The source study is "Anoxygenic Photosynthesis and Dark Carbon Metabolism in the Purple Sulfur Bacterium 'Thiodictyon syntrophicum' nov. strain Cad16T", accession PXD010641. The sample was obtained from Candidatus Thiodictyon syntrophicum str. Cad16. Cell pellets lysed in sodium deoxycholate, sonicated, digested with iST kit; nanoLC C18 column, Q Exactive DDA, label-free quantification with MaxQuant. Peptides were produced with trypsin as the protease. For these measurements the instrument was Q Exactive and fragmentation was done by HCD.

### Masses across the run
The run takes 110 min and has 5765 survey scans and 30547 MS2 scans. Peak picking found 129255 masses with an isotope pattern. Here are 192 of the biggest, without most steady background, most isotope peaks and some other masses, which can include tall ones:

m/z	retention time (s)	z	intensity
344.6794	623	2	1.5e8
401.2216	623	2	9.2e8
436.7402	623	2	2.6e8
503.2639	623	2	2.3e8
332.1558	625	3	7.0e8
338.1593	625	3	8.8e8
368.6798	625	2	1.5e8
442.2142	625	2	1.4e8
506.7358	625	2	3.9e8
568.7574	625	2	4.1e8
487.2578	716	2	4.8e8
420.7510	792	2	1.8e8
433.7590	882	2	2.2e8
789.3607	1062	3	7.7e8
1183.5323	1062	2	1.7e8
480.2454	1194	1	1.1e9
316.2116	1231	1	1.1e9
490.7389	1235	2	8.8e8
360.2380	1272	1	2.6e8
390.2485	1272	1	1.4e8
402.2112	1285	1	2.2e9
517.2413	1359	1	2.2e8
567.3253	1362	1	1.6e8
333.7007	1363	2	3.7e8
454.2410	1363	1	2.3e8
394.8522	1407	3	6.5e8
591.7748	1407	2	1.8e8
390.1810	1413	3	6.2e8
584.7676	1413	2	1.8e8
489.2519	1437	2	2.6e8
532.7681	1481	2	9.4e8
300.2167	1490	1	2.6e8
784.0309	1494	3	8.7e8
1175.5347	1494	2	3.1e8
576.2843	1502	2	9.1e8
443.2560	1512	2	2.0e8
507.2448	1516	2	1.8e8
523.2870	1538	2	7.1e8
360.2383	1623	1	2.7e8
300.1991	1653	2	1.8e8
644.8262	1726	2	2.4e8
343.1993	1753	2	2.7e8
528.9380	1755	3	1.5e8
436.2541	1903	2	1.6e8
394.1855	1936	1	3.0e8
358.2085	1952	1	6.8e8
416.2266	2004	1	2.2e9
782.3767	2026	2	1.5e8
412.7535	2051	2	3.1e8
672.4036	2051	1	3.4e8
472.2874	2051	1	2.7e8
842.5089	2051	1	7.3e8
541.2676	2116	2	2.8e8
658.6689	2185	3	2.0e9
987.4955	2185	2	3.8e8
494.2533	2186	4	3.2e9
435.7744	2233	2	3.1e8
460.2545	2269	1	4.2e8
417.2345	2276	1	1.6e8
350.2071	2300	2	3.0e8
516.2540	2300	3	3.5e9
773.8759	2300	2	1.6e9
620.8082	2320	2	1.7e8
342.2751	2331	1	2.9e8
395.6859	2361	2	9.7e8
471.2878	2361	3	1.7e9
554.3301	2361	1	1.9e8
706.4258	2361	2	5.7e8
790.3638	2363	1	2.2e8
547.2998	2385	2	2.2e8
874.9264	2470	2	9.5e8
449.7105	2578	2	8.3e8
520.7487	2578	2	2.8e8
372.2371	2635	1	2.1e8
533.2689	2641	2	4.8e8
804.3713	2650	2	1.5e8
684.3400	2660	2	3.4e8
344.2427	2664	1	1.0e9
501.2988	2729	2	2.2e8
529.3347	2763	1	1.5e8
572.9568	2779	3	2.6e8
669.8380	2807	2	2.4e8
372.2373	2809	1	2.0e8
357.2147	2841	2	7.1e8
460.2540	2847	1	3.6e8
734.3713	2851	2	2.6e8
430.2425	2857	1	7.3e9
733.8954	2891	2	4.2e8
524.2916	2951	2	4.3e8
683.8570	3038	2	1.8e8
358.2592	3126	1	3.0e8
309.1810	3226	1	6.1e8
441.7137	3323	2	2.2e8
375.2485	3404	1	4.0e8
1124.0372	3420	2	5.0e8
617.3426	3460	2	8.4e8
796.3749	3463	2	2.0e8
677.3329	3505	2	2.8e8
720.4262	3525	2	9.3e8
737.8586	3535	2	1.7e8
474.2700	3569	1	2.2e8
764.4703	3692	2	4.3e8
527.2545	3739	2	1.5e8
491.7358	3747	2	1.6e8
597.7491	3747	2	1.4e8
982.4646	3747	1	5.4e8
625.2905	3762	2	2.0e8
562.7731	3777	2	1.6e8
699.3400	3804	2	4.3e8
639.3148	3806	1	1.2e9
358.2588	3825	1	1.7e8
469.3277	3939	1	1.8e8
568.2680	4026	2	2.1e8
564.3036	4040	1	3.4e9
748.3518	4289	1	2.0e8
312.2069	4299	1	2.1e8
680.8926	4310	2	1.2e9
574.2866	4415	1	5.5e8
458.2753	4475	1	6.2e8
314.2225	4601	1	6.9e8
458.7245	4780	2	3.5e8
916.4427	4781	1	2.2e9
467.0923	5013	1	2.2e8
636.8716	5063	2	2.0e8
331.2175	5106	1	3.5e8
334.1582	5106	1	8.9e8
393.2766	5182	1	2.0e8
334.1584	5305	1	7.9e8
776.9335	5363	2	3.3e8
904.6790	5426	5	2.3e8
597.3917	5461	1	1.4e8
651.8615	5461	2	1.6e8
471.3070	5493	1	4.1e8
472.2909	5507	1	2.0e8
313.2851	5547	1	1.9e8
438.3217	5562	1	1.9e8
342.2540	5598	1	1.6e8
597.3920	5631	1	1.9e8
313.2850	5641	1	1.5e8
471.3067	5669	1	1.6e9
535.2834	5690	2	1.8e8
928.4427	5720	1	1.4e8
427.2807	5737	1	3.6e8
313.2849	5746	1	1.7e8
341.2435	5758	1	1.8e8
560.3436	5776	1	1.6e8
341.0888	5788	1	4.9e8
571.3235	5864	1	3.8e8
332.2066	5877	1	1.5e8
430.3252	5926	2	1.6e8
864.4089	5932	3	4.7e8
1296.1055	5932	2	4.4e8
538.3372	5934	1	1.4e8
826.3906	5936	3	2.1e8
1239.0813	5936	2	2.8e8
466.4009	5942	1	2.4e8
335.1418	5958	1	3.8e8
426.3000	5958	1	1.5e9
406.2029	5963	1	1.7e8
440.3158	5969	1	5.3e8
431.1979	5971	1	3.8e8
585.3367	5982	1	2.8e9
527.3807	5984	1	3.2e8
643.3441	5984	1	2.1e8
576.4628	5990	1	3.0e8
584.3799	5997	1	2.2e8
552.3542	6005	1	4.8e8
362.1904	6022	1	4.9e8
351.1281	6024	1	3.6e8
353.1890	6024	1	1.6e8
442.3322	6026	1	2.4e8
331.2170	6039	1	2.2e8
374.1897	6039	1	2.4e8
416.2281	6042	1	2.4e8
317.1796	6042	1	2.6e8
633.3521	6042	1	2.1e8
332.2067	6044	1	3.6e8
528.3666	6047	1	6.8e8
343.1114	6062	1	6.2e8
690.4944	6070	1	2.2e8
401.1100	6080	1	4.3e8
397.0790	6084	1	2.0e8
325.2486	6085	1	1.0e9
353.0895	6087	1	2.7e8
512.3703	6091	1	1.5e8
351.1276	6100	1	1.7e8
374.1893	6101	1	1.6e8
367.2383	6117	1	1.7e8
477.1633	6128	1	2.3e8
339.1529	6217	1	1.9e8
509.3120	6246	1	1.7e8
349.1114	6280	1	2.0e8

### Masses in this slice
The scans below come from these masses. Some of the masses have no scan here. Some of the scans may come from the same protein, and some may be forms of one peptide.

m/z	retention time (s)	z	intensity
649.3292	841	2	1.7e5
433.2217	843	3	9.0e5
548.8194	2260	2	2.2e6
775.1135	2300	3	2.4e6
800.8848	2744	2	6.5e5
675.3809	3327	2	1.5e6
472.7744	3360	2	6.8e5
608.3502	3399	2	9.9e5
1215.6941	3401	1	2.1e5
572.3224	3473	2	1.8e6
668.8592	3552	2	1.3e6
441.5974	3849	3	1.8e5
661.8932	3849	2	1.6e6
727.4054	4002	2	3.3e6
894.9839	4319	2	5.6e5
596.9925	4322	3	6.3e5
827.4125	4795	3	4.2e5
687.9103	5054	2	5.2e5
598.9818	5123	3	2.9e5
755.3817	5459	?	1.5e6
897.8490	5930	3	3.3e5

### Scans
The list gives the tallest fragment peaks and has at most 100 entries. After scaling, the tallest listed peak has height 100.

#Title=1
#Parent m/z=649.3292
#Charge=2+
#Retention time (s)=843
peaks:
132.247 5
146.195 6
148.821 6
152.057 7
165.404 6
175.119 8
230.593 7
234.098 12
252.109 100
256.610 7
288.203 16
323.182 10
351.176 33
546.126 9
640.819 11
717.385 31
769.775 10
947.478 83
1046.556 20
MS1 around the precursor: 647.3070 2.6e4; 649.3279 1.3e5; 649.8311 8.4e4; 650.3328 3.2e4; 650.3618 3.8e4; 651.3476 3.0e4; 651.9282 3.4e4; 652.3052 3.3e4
Sequence: GGHVTEATAGEIR
ID confidence: 90%
Alternatives: none found
Matched peaks: b(3) at 252.109 | y(9) at 947.478 | b(4) at 351.176 | y(7) at 717.385 | y(10) at 1046.556 | y(2) at 288.203 | b(3)-H2O at 234.098 | precursor-NH3^2 at 640.819 | a(4) at 323.182 | y(1) at 175.119

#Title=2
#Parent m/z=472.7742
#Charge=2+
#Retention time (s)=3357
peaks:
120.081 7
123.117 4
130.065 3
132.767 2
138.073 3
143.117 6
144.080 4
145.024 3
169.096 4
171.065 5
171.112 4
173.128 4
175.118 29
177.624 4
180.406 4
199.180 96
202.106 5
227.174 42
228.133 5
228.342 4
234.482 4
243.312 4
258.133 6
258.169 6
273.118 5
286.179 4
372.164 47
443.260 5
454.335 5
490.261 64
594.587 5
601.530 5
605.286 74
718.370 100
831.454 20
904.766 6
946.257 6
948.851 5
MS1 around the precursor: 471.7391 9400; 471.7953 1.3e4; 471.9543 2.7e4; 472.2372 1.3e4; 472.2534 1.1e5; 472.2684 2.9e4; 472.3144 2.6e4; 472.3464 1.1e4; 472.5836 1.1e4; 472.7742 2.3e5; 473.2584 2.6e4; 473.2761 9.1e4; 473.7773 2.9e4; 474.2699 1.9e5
Sequence: LLIDSIDR
ID confidence: 99%
Alternatives: none found
Matched peaks: y(6) at 718.370 | a(2) at 199.180 | y(5) at 605.286 | y(4) at 490.261 | b(2) at 227.174 | y(1) at 175.118 | y(7) at 831.454 | y(2)-NH3 at 273.118

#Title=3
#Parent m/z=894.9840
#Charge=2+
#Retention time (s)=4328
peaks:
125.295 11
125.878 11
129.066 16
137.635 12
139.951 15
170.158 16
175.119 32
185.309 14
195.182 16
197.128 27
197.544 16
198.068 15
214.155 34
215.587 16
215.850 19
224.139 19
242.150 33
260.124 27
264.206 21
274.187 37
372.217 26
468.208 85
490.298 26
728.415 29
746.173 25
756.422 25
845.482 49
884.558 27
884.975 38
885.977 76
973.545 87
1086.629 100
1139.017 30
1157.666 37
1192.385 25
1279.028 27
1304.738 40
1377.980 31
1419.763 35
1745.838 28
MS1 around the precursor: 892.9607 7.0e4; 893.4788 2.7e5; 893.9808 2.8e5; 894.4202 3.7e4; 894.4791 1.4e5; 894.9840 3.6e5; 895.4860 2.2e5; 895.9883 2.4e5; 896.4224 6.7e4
Sequence: QIQDFALQQNITTLR
ID confidence: 99%
Alternatives: none found
Matched peaks: y(9) at 1086.629 | y(8) at 973.545 | b(4)-NH3 at 468.208 | precursor-H2O^2 at 885.977 | y(7) at 845.482 | y(11) at 1304.738 | y(10) at 1157.666 | y(12) at 1419.763 | a(2) at 214.155 | b(2) at 242.150 | y(1) at 175.119 | y(4) at 490.298 | b(2)-H2O at 224.139

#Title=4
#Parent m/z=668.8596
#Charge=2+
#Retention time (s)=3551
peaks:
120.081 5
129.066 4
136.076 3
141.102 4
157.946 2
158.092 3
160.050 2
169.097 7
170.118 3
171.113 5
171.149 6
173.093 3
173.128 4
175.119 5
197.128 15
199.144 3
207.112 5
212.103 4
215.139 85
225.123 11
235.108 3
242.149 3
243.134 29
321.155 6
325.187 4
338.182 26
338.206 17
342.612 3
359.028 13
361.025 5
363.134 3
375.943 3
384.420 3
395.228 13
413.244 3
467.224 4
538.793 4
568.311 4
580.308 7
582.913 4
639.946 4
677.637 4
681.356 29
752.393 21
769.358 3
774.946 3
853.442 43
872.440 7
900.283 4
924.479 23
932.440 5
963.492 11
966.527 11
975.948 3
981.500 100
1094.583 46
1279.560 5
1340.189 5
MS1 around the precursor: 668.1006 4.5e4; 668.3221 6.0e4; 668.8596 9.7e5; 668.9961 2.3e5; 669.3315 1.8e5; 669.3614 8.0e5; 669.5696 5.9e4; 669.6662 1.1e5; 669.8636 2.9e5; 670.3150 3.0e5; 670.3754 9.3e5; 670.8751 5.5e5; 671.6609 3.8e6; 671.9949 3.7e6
Sequence: EILGATATLEYR
ID confidence: 99%
Alternatives: none found
Matched peaks: y(9) at 981.500 | a(2) at 215.139 | y(10) at 1094.583 | y(7) at 853.442 | b(2) at 243.134 | y(5) at 681.356 | y(2) at 338.182 | y(8) at 924.479 | y(6) at 752.393 | b(3)-H2O at 338.206 | b(4)-H2O at 395.228 | b(2)-H2O at 225.123 | y(9)-H2O at 963.492 | y(4) at 580.308 | y(2)-NH3 at 321.155 | y(1) at 175.119 | int LG at 171.113 | y(3) at 467.224 | y(10)-H2O^2 at 538.793 | int GA at 129.066 | y(1)-NH3 at 158.092 | b(4) at 413.244 | int LGA at 242.149 | imm(Y) at 136.076 | int AT at 173.093

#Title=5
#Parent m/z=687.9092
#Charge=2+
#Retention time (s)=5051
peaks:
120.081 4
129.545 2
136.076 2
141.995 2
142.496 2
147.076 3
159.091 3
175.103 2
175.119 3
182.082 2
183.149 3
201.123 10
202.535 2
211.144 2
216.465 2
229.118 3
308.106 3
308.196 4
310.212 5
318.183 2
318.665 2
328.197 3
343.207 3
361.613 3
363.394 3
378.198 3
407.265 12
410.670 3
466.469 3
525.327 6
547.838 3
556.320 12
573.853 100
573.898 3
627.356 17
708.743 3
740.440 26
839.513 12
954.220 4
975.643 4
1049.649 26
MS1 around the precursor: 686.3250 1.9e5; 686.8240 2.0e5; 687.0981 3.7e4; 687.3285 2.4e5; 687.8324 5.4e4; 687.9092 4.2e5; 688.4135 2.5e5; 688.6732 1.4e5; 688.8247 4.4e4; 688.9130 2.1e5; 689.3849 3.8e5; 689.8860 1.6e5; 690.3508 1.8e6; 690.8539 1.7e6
Sequence: DLPPLVLAGGVPAR
ID confidence: 99%
Alternatives: none found
Matched peaks: y(12)^2 at 573.853 | y(11) at 1049.649 | y(8) at 740.440 | y(7) at 627.356 | y(6) at 556.320 | y(9) at 839.513 | int PPLV at 407.265 | a(2) at 201.123 | y(11)^2 at 525.327 | int PLV at 310.212 | int LPP at 308.196 | int LP-CO at 183.149 | y(1) at 175.119 | y(3) at 343.207 | b(2) at 229.118 | int LP at 211.144

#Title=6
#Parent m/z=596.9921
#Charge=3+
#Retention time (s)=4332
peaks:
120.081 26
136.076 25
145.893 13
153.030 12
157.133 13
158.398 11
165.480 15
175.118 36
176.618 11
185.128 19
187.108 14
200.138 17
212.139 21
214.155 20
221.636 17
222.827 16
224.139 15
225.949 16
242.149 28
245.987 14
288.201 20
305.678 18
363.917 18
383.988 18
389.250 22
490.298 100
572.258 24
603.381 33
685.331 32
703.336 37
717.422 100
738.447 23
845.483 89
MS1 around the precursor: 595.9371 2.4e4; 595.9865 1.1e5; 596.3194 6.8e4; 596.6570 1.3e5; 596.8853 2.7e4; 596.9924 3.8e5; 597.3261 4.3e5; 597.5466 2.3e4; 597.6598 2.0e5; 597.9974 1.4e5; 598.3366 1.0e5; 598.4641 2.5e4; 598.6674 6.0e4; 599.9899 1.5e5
The same neutral mass as scan 3, in a different charge state and at about the same time. Recurring here: that scan's b(2), y(1), y(4) and y(7).
Sequence: QIQDFALQQNITTLR
ID confidence: 99%
Alternatives: none found
Matched peaks: y(4) at 490.298 | y(6) at 717.422 | y(7) at 845.483 | b(6) at 703.336 | y(1) at 175.118 | y(5) at 603.381 | b(6)-H2O at 685.331 | b(2) at 242.149 | imm(F) at 120.081 | y(3) at 389.250 | y(2) at 288.201 | a(2) at 214.155 | int AL at 185.128 | b(2)-H2O at 224.139 | int AL-CO at 157.133

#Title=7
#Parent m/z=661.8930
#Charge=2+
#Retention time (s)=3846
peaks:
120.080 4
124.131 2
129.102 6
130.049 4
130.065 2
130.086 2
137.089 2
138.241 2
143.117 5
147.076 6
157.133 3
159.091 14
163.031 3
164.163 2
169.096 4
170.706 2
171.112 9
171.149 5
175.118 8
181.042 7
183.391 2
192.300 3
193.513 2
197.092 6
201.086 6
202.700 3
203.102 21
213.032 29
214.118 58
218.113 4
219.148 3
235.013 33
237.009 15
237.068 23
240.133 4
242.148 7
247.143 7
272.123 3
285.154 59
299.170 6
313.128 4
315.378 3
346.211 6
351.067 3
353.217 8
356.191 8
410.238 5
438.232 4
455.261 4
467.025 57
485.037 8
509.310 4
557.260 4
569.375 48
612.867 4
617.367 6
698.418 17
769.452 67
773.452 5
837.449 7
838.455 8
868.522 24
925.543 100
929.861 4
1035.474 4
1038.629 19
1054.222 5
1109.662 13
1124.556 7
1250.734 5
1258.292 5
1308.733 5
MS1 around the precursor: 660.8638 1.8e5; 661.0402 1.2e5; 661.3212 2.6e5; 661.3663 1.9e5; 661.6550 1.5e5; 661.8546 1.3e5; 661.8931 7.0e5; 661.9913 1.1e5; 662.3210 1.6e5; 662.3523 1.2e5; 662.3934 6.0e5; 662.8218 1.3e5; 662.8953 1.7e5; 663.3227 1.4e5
Sequence: VNALGVAEPIIAR
ID confidence: 99%
Alternatives: none found
Matched peaks: y(9) at 925.543 | y(7) at 769.452 | b(3) at 285.154 | b(2) at 214.118 | y(5) at 569.375 | y(8) at 868.522 | y(10) at 1038.629 | y(6) at 698.418 | y(11) at 1109.662 | int LG at 171.112 | int NALG at 356.191 | y(1) at 175.118 | int ALG at 242.148 | int AE at 201.086 | int NAL at 299.170 | b(2)-NH3 at 197.092 | int LG-CO at 143.117 | b(5)-NH3 at 438.232 | b(5) at 455.261

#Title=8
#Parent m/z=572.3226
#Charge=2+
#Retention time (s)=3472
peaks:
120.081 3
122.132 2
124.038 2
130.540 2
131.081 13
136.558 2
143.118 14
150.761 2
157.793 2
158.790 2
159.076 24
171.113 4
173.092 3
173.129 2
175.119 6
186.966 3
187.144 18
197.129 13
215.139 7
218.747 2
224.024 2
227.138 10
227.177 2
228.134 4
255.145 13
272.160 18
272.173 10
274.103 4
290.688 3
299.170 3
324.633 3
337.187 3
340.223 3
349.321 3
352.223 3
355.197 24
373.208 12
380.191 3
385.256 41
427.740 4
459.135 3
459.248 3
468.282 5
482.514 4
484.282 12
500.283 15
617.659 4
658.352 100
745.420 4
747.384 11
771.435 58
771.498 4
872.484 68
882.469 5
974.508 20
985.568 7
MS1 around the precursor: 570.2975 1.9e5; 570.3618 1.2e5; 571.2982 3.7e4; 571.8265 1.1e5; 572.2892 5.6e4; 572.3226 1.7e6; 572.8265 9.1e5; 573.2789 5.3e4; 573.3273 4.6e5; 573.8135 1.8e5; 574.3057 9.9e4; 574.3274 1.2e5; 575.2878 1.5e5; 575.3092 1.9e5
Sequence: SALTLSADLPR
ID confidence: 99%
Alternatives: none found
Matched peaks: y(6) at 658.352 | y(7) at 771.435 | y(3) at 385.256 | b(2) at 159.076 | b(4)-H2O at 355.197 | b(3) at 272.160 | int LT-CO at 187.144 | y(4) at 500.283 | a(2) at 131.081 | y(2)-NH3 at 255.145 | int LT-H2O at 197.129 | b(4) at 373.208 | y(9)-H2O^2 at 484.282 | y(2) at 272.173 | y(9) at 985.568 | int LT at 215.139 | y(1) at 175.119 | b(5)-H2O at 468.282 | int SAD at 274.103 | y(8)-H2O^2 at 427.740

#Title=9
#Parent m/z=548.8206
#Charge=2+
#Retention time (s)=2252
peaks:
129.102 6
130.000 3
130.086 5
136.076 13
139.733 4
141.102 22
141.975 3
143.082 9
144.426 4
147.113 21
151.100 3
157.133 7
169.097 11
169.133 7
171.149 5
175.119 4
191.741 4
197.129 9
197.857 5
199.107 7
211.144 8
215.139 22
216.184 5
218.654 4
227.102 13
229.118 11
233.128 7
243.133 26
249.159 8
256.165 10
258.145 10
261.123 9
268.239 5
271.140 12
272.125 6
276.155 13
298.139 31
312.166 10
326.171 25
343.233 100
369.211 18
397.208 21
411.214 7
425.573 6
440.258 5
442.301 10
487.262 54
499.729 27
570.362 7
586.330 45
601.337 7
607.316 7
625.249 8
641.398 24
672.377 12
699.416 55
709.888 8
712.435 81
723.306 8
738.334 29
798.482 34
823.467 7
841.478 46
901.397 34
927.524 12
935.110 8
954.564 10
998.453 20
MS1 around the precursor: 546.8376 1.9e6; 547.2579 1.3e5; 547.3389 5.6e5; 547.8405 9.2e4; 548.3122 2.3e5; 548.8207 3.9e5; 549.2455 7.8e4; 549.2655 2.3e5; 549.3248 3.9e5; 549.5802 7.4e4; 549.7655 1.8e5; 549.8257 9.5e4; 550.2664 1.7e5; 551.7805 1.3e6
Sequence: AALEAAQVPVK
ID confidence: 99%
Alternatives: none found
Matched peaks: y(3) at 343.233 | y(7) at 712.435 | y(8) at 841.478 | y(6) at 641.398 | y(1) at 147.113 | int AAQ at 271.140 | y(9) at 954.564 | y(4) at 442.301 | b(3) at 256.165 | b(2) at 143.082 | y(8)-H2O at 823.467 | y(5) at 570.362 | y(1)-H2O at 129.102 | int EAA at 272.125 | y(1)-NH3 at 130.086

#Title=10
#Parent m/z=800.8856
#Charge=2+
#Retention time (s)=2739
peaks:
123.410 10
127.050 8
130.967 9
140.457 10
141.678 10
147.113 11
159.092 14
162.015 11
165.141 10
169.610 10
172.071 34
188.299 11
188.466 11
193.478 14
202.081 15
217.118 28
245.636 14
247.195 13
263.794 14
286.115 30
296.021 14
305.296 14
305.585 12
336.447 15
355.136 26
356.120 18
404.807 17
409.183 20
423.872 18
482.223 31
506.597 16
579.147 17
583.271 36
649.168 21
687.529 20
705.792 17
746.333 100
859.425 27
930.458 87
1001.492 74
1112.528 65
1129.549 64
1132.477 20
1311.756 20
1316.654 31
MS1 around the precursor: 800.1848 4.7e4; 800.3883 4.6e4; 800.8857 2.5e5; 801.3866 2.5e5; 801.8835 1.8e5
Sequence: NGNSVQAAIYTGYDK
ID confidence: 99%
Alternatives: none found
Matched peaks: y(6) at 746.333 | y(8) at 930.458 | y(9) at 1001.492 | y(10)-NH3 at 1112.528 | y(10) at 1129.549 | y(5) at 583.271 | b(2) at 172.071 | y(4) at 482.223 | b(3) at 286.115 | y(7) at 859.425 | b(4)-H2O at 355.136 | b(4)-NH3 at 356.120 | int NS at 202.081 | y(1) at 147.113

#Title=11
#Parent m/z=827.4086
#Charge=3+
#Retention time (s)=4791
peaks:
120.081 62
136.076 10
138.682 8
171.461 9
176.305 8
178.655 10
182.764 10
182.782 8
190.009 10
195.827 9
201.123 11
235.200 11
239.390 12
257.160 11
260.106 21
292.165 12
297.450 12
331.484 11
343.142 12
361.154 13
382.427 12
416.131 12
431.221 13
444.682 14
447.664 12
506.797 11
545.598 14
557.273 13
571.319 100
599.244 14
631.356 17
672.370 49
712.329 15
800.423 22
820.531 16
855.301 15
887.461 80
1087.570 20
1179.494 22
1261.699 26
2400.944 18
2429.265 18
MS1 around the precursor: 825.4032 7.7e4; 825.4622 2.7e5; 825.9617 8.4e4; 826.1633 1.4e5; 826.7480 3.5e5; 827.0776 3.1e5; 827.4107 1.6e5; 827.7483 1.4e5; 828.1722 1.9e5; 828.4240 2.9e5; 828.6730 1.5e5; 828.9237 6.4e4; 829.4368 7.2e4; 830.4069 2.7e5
Sequence: MQTLEQDGEFLVTVSQTPAQQK with an M+2 precursor
ID confidence: 75%
Alternatives: MQTLEQ(deam)DGEFLVTVSQTPAQQK with an M+1 precursor (confidence 10%)
The 1 Da shift has two readings: isotope or deamidation.
Matched peaks (first sequence): y(5) at 571.319 | y(8) at 887.461 | imm(F) at 120.081 | y(6) at 672.370 | y(7) at 800.423 | b(10) at 1179.494 | b(2) at 260.106 | y(10) at 1087.570 | b(3) at 361.154 | b(3)-H2O at 343.142 | int VT at 201.123 | y(2)-H2O at 257.160

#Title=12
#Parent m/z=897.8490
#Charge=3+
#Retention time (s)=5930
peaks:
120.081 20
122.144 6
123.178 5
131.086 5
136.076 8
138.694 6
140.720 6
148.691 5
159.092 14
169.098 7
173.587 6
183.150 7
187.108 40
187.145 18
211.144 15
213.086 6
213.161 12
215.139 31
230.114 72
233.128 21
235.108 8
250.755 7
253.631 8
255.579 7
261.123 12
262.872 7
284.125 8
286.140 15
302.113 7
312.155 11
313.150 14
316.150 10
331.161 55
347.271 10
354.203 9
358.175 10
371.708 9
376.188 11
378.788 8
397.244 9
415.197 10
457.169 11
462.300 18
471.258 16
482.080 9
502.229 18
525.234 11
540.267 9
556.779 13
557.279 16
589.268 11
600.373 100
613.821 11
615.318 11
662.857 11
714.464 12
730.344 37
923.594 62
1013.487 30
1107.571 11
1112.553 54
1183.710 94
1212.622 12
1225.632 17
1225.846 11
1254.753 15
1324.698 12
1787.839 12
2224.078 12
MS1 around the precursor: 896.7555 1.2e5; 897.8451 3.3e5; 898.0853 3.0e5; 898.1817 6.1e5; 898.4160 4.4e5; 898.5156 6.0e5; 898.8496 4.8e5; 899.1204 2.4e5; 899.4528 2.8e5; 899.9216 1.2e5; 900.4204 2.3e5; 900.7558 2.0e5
Sequence: no confident match

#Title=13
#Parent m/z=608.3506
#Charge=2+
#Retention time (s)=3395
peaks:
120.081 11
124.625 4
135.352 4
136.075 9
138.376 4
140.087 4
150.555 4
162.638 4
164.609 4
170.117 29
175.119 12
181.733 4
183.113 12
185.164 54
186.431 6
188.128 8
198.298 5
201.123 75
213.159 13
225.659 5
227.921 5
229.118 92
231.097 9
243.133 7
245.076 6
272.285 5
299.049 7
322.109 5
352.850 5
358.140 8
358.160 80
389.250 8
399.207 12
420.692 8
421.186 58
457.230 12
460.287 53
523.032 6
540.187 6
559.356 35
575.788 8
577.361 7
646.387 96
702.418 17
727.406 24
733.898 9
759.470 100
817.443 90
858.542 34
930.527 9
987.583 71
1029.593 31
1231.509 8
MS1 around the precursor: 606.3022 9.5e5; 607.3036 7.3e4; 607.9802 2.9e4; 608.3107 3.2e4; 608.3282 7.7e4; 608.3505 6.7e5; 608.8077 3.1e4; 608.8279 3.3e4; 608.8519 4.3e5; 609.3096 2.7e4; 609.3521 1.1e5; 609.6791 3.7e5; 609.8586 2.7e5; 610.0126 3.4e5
Sequence: VEEVISVATIR
ID confidence: 99%
Alternatives: none found
Matched peaks: y(7) at 759.470 | y(6) at 646.387 | b(2) at 229.118 | b(3) at 358.160 | a(2) at 201.123 | y(9) at 987.583 | int VI-CO at 185.164 | y(4) at 460.287 | y(5) at 559.356 | y(8) at 858.542 | int VI at 213.159 | b(4) at 457.230 | y(1) at 175.119 | y(3) at 389.250

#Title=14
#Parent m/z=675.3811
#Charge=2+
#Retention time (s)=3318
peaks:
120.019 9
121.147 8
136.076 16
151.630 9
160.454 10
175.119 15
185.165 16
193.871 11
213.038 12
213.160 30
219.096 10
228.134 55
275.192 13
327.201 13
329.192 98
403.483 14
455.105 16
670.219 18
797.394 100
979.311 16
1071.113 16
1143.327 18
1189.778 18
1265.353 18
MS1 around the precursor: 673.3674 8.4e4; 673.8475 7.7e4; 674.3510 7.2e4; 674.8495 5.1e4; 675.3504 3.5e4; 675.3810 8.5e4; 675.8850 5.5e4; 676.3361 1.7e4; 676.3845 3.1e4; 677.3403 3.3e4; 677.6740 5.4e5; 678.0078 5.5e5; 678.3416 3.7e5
Sequence: IVVQLPGAQDPGR
ID confidence: 70%
Alternatives: none found
Matched peaks: y(8) at 797.394 | y(3) at 329.192 | int VQ at 228.134 | b(2) at 213.160 | a(2) at 185.165 | y(1) at 175.119 | int VVQ at 327.201

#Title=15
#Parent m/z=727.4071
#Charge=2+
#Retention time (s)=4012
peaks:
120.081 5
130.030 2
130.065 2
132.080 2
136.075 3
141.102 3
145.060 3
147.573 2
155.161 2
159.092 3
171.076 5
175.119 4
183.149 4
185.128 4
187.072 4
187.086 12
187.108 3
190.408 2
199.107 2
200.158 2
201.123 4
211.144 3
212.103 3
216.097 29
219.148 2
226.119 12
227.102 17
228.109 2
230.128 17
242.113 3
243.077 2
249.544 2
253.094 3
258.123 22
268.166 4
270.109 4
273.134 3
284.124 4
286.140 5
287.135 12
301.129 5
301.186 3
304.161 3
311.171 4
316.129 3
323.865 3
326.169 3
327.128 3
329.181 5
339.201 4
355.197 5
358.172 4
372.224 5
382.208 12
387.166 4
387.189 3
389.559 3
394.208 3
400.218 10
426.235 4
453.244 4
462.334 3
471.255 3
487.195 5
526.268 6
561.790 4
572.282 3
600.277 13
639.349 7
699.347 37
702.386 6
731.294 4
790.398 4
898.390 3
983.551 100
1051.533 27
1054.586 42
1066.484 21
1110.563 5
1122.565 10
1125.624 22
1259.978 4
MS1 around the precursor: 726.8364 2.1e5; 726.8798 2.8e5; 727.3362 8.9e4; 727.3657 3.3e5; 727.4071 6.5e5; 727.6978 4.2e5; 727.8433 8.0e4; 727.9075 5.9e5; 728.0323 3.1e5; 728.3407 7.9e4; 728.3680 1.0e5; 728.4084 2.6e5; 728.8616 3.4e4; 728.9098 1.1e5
Sequence: SGALAAPIQIVEER
ID confidence: 99%
Alternatives: none found
Matched peaks: y(8) at 983.551 | y(9) at 1054.586 | b(3) at 216.097 | y(10) at 1125.624 | y(2)-NH3 at 287.135 | b(5)-H2O at 382.208 | b(5) at 400.218 | a(5) at 372.224 | b(4) at 329.181 | y(1) at 175.119 | b(6)-H2O at 453.244 | b(4)-H2O at 311.171 | int PIQ at 339.201 | b(6) at 471.255 | a(4) at 301.186 | b(2) at 145.060 | y(2) at 304.161
Apparently also in the isolation window: AWELTDASAIAPHDGVGSNLR (3+), giving b(2) at 258.123 | b(3) at 387.166 | y(7) at 702.386 | y(10) at 1051.533 | y(11) at 1122.565

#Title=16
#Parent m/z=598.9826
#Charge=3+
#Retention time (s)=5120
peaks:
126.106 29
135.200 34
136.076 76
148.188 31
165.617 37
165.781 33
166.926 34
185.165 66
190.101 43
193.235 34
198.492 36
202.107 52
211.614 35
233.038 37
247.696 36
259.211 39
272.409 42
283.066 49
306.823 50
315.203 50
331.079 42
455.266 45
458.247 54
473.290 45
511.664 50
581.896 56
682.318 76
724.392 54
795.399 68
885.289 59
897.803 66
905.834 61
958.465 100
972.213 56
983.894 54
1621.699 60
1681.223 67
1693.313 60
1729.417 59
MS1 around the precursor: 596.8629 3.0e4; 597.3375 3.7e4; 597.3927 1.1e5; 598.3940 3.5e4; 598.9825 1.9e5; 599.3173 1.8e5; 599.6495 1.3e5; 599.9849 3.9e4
Sequence: IVVPDAELYLNEYTR
ID confidence: 90%
Alternatives: none found
Matched peaks: y(7) at 958.465 | imm(Y) at 136.076 | y(5) at 682.318 | y(6) at 795.399 | a(2) at 185.165 | b(7) at 724.392

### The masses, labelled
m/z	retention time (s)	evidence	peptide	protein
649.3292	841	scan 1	GGHVTEATAGEIR	secD
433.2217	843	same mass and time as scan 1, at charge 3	GGHVTEATAGEIR	secD
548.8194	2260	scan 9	AALEAAQVPVK	secD
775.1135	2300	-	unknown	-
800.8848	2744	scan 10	NGNSVQAAIYTGYDK	secD
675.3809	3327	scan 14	IVVQLPGAQDPGR (uncertain)	secD, if the peptide is right
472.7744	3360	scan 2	LLIDSIDR	Methyltransferase type 11 domain-containing protein (A0A2K8UE63)
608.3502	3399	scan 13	VEEVISVATIR	secD
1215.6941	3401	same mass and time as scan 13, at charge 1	VEEVISVATIR	secD
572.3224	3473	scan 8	SALTLSADLPR	secD
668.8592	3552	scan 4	EILGATATLEYR	secD
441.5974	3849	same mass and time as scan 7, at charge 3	VNALGVAEPIIAR	secD
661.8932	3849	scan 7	VNALGVAEPIIAR	secD
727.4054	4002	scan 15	SGALAAPIQIVEER	secD
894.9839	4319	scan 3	QIQDFALQQNITTLR	secD
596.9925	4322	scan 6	QIQDFALQQNITTLR	secD
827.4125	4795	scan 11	MQTLEQDGEFLVTVSQTPAQQK with an M+2 precursor (uncertain)	secD
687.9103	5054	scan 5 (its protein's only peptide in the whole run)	DLPPLVLAGGVPAR	Acetyltransferase (A0A2K8UA59) (rests on one peptide)
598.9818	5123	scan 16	IVVPDAELYLNEYTR	Methyltransferase type 11 domain-containing protein (A0A2K8UE63)
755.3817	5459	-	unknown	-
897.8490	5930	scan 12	unknown	-

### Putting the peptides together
- Scans 1, 3, 4, 6, 7, 8, 9, 10, 11, 13 and 15: 10 peptides of Protein translocase subunit SecD (secD, A0A2K8UH74, Candidatus Thiodictyon). These scans cover residues 41-64, 101-111, 201-237, 240-252, 273-284, 393-403, 430-443 and 537-551 of its 618 residues. Scan 14 may belong here too.
- Scans 2 and 16: 2 peptides of Methyltransferase type 11 domain-containing protein (THSYN_24940, A0A2K8UE63, Candidatus Thiodictyon). These scans cover residues 140-154 and 222-229 of its 241 residues.